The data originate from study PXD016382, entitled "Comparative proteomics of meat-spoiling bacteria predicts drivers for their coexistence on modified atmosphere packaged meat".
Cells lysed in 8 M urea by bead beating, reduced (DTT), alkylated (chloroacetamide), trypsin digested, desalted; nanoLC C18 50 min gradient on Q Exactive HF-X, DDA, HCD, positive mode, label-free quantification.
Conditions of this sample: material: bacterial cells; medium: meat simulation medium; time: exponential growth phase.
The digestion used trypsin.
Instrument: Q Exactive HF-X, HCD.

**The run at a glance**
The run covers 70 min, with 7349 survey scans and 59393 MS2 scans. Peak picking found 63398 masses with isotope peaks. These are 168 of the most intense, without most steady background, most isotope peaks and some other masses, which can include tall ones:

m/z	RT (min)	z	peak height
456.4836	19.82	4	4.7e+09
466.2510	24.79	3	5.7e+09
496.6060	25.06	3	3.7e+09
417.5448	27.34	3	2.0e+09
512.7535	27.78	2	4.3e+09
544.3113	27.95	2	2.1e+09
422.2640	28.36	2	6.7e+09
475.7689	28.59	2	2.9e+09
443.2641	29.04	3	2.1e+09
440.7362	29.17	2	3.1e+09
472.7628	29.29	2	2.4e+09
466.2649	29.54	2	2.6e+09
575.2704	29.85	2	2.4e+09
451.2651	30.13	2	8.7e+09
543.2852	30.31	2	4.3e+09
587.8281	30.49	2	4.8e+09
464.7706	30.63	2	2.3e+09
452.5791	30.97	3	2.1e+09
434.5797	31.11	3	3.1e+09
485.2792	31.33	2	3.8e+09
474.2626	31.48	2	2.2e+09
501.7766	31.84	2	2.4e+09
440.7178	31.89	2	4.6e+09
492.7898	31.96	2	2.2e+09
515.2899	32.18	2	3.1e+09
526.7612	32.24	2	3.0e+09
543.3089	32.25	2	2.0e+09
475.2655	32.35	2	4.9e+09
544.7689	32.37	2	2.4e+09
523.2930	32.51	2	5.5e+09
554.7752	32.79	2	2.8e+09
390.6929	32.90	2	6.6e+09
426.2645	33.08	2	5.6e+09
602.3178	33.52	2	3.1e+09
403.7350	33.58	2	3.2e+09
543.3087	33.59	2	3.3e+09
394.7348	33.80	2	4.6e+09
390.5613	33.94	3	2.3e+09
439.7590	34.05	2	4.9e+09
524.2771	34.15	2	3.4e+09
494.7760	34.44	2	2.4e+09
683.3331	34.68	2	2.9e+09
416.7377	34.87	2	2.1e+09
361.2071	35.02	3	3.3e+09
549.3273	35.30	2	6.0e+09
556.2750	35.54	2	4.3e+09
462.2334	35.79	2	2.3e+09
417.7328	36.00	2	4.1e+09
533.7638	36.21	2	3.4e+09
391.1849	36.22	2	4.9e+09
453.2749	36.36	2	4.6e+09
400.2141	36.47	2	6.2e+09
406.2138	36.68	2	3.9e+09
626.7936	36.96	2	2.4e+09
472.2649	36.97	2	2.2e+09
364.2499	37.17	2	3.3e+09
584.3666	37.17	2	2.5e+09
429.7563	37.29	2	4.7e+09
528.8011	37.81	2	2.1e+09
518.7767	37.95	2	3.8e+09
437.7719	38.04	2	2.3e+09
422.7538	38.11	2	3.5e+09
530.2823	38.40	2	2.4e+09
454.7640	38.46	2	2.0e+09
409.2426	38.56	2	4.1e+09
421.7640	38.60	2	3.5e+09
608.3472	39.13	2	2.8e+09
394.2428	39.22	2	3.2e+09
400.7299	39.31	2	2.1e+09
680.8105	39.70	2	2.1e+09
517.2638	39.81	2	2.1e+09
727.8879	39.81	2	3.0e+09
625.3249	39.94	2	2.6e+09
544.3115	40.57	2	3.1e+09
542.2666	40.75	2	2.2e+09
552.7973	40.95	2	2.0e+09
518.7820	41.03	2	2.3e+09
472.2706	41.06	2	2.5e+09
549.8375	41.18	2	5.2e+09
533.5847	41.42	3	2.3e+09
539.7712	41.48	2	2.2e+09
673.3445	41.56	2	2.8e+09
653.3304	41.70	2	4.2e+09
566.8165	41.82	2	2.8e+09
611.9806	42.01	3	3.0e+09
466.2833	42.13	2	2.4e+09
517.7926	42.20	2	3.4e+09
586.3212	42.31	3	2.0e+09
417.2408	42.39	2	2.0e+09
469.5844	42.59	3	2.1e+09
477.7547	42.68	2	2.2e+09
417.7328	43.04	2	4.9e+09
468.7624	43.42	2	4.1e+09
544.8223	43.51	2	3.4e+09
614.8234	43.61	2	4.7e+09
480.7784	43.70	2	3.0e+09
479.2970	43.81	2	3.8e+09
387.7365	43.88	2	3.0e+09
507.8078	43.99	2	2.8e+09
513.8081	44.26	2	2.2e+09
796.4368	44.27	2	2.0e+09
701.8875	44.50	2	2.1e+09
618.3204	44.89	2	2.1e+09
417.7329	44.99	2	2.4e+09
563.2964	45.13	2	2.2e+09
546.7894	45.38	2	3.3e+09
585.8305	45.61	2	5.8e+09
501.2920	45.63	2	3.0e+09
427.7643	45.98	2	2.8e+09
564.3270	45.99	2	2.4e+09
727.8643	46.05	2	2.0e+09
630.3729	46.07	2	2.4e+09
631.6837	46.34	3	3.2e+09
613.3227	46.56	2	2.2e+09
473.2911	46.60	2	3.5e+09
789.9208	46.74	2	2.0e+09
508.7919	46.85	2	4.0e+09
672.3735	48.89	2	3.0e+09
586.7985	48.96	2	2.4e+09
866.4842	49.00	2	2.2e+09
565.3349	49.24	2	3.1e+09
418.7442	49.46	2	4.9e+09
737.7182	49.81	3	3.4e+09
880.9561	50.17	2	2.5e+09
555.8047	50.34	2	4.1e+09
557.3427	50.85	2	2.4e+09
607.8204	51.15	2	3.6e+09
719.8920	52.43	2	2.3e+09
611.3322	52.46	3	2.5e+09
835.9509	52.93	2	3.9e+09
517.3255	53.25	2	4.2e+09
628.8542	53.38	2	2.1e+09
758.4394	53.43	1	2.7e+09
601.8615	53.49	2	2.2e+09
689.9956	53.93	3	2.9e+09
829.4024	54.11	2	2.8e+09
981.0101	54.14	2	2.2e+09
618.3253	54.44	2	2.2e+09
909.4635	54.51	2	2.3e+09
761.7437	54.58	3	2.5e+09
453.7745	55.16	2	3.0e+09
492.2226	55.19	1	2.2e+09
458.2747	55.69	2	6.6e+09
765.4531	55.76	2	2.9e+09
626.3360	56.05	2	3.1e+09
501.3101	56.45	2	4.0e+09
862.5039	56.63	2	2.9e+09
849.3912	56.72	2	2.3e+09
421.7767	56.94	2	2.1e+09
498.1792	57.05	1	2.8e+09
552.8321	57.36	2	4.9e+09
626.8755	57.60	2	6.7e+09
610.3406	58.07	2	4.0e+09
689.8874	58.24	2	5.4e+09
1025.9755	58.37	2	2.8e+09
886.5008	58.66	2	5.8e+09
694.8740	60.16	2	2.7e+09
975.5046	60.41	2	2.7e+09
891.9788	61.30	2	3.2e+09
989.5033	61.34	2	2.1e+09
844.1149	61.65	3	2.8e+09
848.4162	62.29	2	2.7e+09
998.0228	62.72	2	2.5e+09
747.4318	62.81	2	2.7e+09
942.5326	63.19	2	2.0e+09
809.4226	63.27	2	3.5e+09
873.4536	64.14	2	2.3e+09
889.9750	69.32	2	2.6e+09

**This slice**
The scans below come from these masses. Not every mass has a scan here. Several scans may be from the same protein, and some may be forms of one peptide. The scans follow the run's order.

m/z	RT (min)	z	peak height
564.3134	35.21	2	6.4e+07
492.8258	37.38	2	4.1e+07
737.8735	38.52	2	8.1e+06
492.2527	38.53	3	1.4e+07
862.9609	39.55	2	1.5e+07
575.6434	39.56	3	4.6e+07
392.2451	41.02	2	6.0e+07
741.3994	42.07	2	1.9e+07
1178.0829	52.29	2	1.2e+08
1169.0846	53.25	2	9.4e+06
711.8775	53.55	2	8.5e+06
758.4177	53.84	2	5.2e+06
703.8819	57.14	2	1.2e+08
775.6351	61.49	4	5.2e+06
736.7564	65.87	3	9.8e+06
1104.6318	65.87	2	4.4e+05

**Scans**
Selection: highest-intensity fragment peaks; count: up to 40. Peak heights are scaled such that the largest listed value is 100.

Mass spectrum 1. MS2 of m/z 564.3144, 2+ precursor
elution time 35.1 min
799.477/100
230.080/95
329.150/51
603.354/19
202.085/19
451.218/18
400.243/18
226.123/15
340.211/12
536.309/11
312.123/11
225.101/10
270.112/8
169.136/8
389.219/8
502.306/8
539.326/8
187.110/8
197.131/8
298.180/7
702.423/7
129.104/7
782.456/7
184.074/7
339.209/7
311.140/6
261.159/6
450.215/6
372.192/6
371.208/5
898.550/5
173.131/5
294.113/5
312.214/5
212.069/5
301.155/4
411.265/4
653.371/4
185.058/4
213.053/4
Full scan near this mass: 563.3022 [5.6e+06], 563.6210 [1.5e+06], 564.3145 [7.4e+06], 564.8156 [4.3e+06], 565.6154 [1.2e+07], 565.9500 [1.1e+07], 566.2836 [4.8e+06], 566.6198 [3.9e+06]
Interpreted peaks:
mz,ion
261.159,y2+ +NK
389.219,y3+ +Q
502.306,y4+ +L
603.354,y5+ +T
702.423,y6+ +V
799.477,y7+ +P
400.243,y7++
898.550,y8+ +V
230.080,b2+ +ND
329.150,b3+ +V
129.104,y1-H2O+
371.208,y3-H2O+
372.192,y3-NH3+
782.456,y7-NH3+
212.069,b2-H2O+
213.053,b2-NH3+
311.140,b3-H2O+
312.123,b3-NH3+
202.085,a2+
301.155,a3+
169.136,int(VP-CO)
197.131,int(VP)
298.180,int(PVT)
411.265,int(PVTL)
539.326,int(PVTLQ)
653.371,int(PVTLQN)
Match: NDVPVTLQNK (confidence 0.99)

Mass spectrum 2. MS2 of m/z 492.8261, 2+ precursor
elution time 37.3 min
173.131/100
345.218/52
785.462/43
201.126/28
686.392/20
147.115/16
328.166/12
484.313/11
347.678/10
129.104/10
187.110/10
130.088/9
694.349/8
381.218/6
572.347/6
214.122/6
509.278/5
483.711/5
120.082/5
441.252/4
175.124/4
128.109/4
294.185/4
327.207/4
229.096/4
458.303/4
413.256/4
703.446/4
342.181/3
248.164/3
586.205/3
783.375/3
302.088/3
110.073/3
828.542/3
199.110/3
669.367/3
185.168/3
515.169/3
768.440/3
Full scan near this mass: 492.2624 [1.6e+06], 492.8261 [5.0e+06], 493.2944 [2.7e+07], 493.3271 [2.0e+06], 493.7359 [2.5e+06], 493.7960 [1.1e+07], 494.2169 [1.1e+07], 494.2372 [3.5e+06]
Interpreted peaks:
mz,ion
828.542,y7+
484.313,prec-NH3++
Match: RVIQILSR (confidence 0.60)

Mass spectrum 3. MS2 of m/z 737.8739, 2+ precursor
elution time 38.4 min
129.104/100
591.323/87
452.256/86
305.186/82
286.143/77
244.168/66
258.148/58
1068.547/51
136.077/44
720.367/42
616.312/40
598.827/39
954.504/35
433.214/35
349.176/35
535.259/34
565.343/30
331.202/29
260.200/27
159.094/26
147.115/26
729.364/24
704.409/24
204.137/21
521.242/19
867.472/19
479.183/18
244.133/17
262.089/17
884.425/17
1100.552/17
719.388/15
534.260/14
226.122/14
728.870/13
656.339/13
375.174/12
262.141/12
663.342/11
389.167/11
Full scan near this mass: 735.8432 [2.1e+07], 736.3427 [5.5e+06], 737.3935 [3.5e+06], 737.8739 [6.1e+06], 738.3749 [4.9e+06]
Interpreted peaks:
mz,ion
147.115,y1+ +K
244.168,y2+ +P
331.202,y3+ +S
591.323,y5+ +PY
704.409,y6+ +L
867.472,y7+ +Y
954.504,y8+ +S
1068.547,y9+ +N
598.827,y10++ +K
656.339,y11++ +D
521.242,b4+
884.425,b7+ +SYL
129.104,y1-H2O+
728.870,prec-H2O++
729.364,prec-NH3++
136.077,immonium Y
Match: YDKNSYLPYSPK (confidence 0.99)

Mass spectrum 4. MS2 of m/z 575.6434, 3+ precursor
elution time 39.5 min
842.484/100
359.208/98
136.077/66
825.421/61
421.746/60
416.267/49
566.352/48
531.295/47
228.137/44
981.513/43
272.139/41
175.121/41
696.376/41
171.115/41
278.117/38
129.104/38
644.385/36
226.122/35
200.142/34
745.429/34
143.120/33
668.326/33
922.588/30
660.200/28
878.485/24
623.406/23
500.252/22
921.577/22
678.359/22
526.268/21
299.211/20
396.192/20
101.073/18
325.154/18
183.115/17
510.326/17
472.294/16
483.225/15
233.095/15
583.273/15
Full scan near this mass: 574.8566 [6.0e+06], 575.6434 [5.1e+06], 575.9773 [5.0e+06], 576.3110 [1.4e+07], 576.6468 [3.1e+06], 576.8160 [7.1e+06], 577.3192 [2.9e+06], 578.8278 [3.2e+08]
Interpreted peaks:
mz,ion
175.121,y1+ +R
416.267,y4+ +GLA
531.295,y5+ +D
644.385,y6+ +L
745.429,y7+ +T
842.484,y8+ +P
421.746,y8++
500.252,b4+
226.122,b2-H2O+
483.225,b4-NH3+
101.073,immonium Q
Match: DKQQPQGTPTLDGLAR (confidence 0.90)

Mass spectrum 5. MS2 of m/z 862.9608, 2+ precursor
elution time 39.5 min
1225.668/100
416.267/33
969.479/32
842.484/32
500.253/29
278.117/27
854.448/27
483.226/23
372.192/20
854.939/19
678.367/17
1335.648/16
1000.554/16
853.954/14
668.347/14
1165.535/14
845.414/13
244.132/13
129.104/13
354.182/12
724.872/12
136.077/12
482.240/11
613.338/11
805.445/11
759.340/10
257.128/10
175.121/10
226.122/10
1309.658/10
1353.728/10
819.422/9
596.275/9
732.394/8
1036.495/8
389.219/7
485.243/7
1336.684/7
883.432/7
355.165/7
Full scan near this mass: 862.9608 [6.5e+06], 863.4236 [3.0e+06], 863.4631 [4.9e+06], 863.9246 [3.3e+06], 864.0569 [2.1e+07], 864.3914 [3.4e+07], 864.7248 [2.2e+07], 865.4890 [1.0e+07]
Same neutral mass as scan 4, in a different charge state and at about the same time. Shared peaks include that scan's b4+, y1+, y4+ and y8+.
Interpreted peaks:
mz,ion
175.121,y1+ +R
416.267,y4+ +GLA
842.484,y8+
1000.554,y10+ +GT
1225.668,y12+ +PQ
613.338,y12++
1353.728,y13+ +Q
805.445,y15++ +KQ
244.132,b2+ +DK
372.192,b3+ +Q
500.253,b4+ +Q
883.432,b8+
1309.658,b12+
732.394,y14-H2O++
226.122,b2-H2O+
354.182,b3-H2O+
355.165,b3-NH3+
482.240,b4-H2O+
483.226,b4-NH3+
853.954,prec-H2O++
854.448,prec-NH3++
257.128,int(QQ)
Match: DKQQPQGTPTLDGLAR (confidence 0.99)

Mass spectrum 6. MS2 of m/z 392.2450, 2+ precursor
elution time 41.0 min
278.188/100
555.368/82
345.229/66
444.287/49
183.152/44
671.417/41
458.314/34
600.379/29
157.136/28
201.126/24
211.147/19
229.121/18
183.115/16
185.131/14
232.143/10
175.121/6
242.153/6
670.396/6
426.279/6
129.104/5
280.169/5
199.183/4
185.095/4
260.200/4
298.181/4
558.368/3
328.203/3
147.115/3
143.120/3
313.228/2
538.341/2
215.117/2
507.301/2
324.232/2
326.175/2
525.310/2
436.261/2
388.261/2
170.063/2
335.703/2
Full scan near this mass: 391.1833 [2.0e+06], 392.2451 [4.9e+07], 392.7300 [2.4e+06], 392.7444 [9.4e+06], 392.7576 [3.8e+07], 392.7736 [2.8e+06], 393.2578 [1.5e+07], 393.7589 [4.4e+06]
Interpreted peaks:
mz,ion
175.121,y1+ +R
232.143,y2+ +G
345.229,y3+ +I
458.314,y4+ +I
555.368,y5+ +P
278.188,y5++
670.396,y6+ +D
335.703,y6++
229.121,b2+ +LD
326.175,b3+ +P
215.117,y2-NH3+
328.203,y3-NH3+
538.341,y5-NH3+
201.126,a2+
298.181,a3+
183.152,int(PI-CO)
211.147,int(PI)
324.232,int(PII)
Match: LDPIIGR (confidence 0.99)
Further peaks fit a co-eluting peptide: IAGVPSLK/2 at m/z 392.76, with y1+ 147.115, b2+ 185.131, b3+ 242.153, y2+ 260.200, y4+ 444.287, b6+ 525.310, y6+ 600.379, y7+ 671.417

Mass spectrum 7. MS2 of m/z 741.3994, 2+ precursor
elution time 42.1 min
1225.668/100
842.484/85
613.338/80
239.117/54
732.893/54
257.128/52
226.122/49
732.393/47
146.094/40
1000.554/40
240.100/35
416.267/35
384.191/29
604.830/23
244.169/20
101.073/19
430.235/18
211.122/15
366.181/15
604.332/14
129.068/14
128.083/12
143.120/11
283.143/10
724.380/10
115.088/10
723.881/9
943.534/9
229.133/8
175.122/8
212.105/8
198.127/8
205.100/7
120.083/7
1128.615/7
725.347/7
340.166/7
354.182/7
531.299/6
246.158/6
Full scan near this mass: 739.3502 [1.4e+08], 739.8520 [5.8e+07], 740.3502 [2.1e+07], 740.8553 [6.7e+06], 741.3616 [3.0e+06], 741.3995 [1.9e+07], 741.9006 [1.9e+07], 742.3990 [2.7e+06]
Compared with scan 5, this peptide measures about 243.12 Da lighter. Recurring here: that scan's y1+, y4+, y8+, y10+, y12+ and y12++. Moved by the same mass: that scan's b4+ to 257.128 (b2+ here).
Interpreted peaks:
mz,ion
175.122,y1+ +R
246.158,y2+ +A
416.267,y4+ +GL
531.299,y5+ +D
842.484,y8+ +PTL
943.534,y9+ +T
1000.554,y10+ +G
1128.615,y11+ +Q
1225.668,y12+ +P
613.338,y12++
257.128,b2+ +QQ
354.182,b3+ +P
604.332,y12-H2O++
604.830,y12-NH3++
239.117,b2-H2O+
240.100,b2-NH3+
101.073,a1+
229.133,a2+
732.393,prec-H2O++
198.127,int(QP-CO)
226.122,int(QP)
283.143,int(PQG)
384.191,int(PQGT)
732.893,prec-H2O++ isotope
Match: QQPQGTPTLDGLAR (confidence 0.99)

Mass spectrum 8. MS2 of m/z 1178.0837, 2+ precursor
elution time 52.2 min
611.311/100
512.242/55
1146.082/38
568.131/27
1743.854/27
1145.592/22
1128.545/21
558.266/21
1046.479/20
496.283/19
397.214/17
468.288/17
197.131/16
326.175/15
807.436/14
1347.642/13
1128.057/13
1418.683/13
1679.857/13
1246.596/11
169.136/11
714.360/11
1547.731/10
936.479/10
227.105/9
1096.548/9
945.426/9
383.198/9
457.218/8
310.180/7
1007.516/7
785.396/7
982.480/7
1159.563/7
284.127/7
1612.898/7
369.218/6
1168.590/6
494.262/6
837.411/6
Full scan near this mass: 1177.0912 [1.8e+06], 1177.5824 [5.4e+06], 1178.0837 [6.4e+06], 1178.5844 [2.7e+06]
Interpreted peaks:
mz,ion
785.396,y6+
Match: EELDADINESLIVEYYNRLG (confidence 0.20) / M[Oxidation]DTN[Deamidated]YTPSAQNVLVLAQEQSK isolated at M+1 (confidence 0.10) / M[Oxidation]DTNYTPSAQNVLVLAQEQSK isolated at M+2 (confidence 0.10) / M[Oxidation]DTNYTPSAQN[Deamidated]VLVLAQEQSK isolated at M+1 (confidence 0.10)

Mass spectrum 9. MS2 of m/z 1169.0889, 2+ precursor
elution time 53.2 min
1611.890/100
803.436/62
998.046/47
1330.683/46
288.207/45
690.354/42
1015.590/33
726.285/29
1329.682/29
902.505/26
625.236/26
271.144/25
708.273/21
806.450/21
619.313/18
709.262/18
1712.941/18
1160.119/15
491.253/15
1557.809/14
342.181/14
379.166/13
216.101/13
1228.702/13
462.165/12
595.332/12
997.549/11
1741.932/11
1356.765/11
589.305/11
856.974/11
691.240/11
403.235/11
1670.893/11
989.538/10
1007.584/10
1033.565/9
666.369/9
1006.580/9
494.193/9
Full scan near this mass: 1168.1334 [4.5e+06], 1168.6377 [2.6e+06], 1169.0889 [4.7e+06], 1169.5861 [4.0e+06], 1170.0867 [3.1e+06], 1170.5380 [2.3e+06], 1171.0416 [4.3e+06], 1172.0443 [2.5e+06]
Interpreted peaks:
mz,ion
491.253,y4+
619.313,y5+ +Q
690.354,y6+ +A
803.436,y7+ +L
902.505,y8+ +V
1015.590,y9+ +L
1228.702,y11+ +NV
1356.765,y12+ +Q
1611.890,y15+ +PSA
806.450,y15++
1712.941,y16+ +T
856.974,y16++
625.236,b5+
726.285,b6+ +T
708.273,b6-H2O+
709.262,b6-NH3+
216.101,int(TN)
379.166,int(TNY)
494.193,int(DTNY)
Match: MDTNYTPSAQNVLVLAQEQSK (confidence 0.99)
Further peaks fit a co-eluting peptide: GVNAPGVAINLPGITEKDADDIR/2 at m/z 1168.13, with b3+ 271.144, y2+ 288.207, b4+ 342.181, y3+ 403.235, y5+ 589.305, b8+ 666.369, b11+ 1006.580, y12+ 1329.682

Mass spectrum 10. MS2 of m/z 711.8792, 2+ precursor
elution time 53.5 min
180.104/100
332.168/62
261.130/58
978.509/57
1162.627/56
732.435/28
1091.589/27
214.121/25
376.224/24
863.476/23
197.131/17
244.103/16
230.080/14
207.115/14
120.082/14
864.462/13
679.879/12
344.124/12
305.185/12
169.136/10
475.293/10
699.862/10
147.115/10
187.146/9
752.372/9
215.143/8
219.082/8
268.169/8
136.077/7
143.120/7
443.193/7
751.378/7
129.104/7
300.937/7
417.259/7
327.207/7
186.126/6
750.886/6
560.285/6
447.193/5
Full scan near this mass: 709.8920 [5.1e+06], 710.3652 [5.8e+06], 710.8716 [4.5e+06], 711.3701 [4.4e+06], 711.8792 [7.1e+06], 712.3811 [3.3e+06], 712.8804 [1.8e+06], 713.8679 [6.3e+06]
Interpreted peaks:
mz,ion
147.115,y1+ +K
305.185,y3+ +GT
376.224,y4+ +A
475.293,y5+ +V
732.435,y8+ +GSL
863.476,y9+ +M
978.509,y10+ +D
1091.589,y11+ +L
1162.627,y12+ +A
261.130,b2+ +LM[Oxidation]
332.168,b3+ +A
560.285,b5+ +LD
129.104,y1-H2O+
197.131,b2-CH4SO+
268.169,b3-CH4SO+
679.879,prec-CH4SO++
219.082,int(M[Oxidation]A)
447.193,int(M[Oxidation]ALD)
Match: LM[Oxidation]ALDMGSLVAGTK (confidence 0.99)

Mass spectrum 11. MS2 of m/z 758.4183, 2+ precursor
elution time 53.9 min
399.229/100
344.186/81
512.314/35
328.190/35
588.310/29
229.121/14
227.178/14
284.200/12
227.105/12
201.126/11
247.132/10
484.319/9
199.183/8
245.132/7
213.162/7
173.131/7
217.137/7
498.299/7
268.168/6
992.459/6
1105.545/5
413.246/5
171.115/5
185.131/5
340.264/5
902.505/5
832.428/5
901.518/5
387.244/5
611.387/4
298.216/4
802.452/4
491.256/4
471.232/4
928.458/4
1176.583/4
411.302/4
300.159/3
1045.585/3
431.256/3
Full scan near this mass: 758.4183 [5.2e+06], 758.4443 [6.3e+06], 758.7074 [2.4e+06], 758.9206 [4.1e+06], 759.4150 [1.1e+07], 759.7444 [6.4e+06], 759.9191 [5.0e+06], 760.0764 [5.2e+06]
Interpreted peaks:
mz,ion
992.459,y8+
1105.545,y9+ +L
1176.583,y10+ +A
227.178,b2+ +IL
340.264,b3+ +L
411.302,b4+ +A
928.458,y8-CH4SO+
199.183,a2+
Match: ILLALDANLQEM[Oxidation]R (confidence 0.90)

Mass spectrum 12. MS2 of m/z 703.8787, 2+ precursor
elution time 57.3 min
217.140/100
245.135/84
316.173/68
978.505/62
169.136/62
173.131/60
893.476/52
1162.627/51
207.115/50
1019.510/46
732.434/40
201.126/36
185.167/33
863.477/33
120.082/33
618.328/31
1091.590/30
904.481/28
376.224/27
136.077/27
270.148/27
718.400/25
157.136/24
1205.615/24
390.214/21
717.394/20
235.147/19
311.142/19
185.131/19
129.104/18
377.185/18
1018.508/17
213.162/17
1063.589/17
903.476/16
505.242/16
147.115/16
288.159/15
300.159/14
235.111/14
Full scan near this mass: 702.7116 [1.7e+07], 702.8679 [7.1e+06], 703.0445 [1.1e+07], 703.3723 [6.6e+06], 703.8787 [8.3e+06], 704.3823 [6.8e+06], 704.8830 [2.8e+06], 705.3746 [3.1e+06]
Against scan 10, the neutral mass is about 16.00 Da lighter. Recurring here: that scan's y1+, y4+, y8+, y9+, y10+, y11+ and y12+. Moved by the same mass: that scan's b2+ to 245.135, b3+ to 316.173.
Interpreted peaks:
mz,ion
147.115,y1+ +K
376.224,y4+ +AGT
732.434,y8+
863.477,y9+ +M
978.505,y10+ +D
1091.590,y11+ +L
1162.627,y12+ +A
245.135,b2+ +LM
316.173,b3+ +A
129.104,y1-H2O+
288.159,y3-NH3+
217.140,a2+
300.159,int(ALD)
Match: LMALDMGSLVAGTK (confidence 0.99)
Further peaks fit a co-eluting peptide: SLSVDWVLDASGR/2 at m/z 702.87, with b2+ 201.126, y4+ 390.214, y5+ 505.242, y6+ 618.328, y7+ 717.394, y8+ 903.476, y9+ 1018.508

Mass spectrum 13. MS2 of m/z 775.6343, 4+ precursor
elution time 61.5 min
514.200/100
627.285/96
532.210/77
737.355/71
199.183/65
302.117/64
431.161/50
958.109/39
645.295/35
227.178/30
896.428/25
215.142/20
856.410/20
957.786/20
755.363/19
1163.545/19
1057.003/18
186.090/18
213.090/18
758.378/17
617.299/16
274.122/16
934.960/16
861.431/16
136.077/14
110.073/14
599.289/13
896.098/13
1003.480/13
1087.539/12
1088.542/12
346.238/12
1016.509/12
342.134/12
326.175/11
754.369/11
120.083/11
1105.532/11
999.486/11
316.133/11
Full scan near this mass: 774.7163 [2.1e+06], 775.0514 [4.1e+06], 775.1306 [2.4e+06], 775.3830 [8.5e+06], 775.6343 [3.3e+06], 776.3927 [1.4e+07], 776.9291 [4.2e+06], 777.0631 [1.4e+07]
Interpreted peaks:
mz,ion
755.363,y7+
856.410,y8+ +T
1003.480,y9+ +F
1163.545,y20++
896.098,y23+++ +FNV
957.786,y25+++ +GQ
227.178,b2+ +IL
737.355,y7-H2O+
199.183,a2+
110.073,immonium H
120.083,immonium F
136.077,immonium Y
896.428,y23+++ isotope
Match: ILGQFNVADDDIREEIEHFTGYGMTAR isolated at M+2 (confidence 0.55)

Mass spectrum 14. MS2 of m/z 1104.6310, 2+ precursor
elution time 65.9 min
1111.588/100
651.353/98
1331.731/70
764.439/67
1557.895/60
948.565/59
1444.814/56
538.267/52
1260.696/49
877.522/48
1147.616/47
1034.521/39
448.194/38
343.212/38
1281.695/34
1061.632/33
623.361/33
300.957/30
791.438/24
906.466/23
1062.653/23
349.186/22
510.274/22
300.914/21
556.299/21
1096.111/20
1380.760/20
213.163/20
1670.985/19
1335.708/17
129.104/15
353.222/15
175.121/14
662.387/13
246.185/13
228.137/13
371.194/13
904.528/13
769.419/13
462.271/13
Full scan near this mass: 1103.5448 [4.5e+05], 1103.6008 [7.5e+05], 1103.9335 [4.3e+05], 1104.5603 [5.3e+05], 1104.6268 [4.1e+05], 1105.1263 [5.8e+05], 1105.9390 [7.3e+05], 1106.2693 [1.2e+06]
Interpreted peaks:
mz,ion
175.121,y1+ +R
349.186,y3+ +SS
462.271,y4+ +L
662.387,y6+ +SI
791.438,y7+ +E
906.466,y8+ +D
1034.521,y9+ +Q
1147.616,y10+ +L
1260.696,y11+ +L
1331.731,y12+ +A
1444.814,y13+ +L
1557.895,y14+ +L
1670.985,y15+ +I
904.528,y16++ +H
538.267,b5+
651.353,b6+ +I
764.439,b7+ +L
877.522,b8+ +L
948.565,b9+ +A
510.274,a5+
623.361,a6+
1096.111,prec-NH3++
Match: IGTEHILLALLQDESILSSR (confidence 0.99)

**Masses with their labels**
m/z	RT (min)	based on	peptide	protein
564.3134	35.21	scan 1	NDVPVTLQNK	ATP-dependent Clp protease ATP-binding subunit (A0A9Q3SW81)
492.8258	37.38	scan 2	RVIQILSR (uncertain)	ATP-dependent Clp protease ATP-binding subunit (A0A9Q3SW81), if the peptide is right
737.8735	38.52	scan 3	YDKNSYLPYSPK	ATP-dependent Clp protease ATP-binding subunit (A0A9Q3SW81)
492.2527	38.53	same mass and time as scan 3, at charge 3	YDKNSYLPYSPK	ATP-dependent Clp protease ATP-binding subunit (A0A9Q3SW81)
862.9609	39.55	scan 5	DKQQPQGTPTLDGLAR	ATP-dependent Clp protease ATP-binding subunit (A0A9Q3SW81)
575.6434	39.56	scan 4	DKQQPQGTPTLDGLAR	ATP-dependent Clp protease ATP-binding subunit (A0A9Q3SW81)
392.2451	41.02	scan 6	LDPIIGR	ATP-dependent Clp protease ATP-binding subunit (A0A9Q3SW81)
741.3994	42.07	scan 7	QQPQGTPTLDGLAR	ATP-dependent Clp protease ATP-binding subunit (A0A9Q3SW81)
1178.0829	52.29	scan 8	EELDADINESLIVEYYNRLG (only a guess)	-
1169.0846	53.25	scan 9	MDTNYTPSAQNVLVLAQEQSK	ATP-dependent Clp protease ATP-binding subunit (A0A9Q3SW81)
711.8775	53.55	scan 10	LM[Oxidation]ALDMGSLVAGTK	ATP-dependent Clp protease ATP-binding subunit (A0A9Q3SW81)
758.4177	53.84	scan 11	ILLALDANLQEM[Oxidation]R	ATP-dependent Clp protease ATP-binding subunit (A0A9Q3SW81)
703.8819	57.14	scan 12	LMALDMGSLVAGTK	ATP-dependent Clp protease ATP-binding subunit (A0A9Q3SW81)
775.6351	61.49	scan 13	ILGQFNVADDDIREEIEHFTGYGMTAR isolated at M+2 (uncertain)	ATP-dependent Clp protease ATP-binding subunit (A0A9Q3SW81), if the peptide is right
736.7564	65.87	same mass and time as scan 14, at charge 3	IGTEHILLALLQDESILSSR	ATP-dependent Clp protease ATP-binding subunit (A0A9Q3SW81)
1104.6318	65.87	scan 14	IGTEHILLALLQDESILSSR	ATP-dependent Clp protease ATP-binding subunit (A0A9Q3SW81)

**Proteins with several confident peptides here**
- Scans 1, 3, 4, 5, 6, 7, 9, 10, 11, 12 and 14: 9 peptides of ATP-dependent Clp protease ATP-binding subunit (C122C_0264, A0A9Q3SW81). These scans cover residues 1-21, 75-86, 106-138, 158-173, 184-190, 233-242 and 244-257 of its 824 residues. Scans 2 and 13 may belong here too.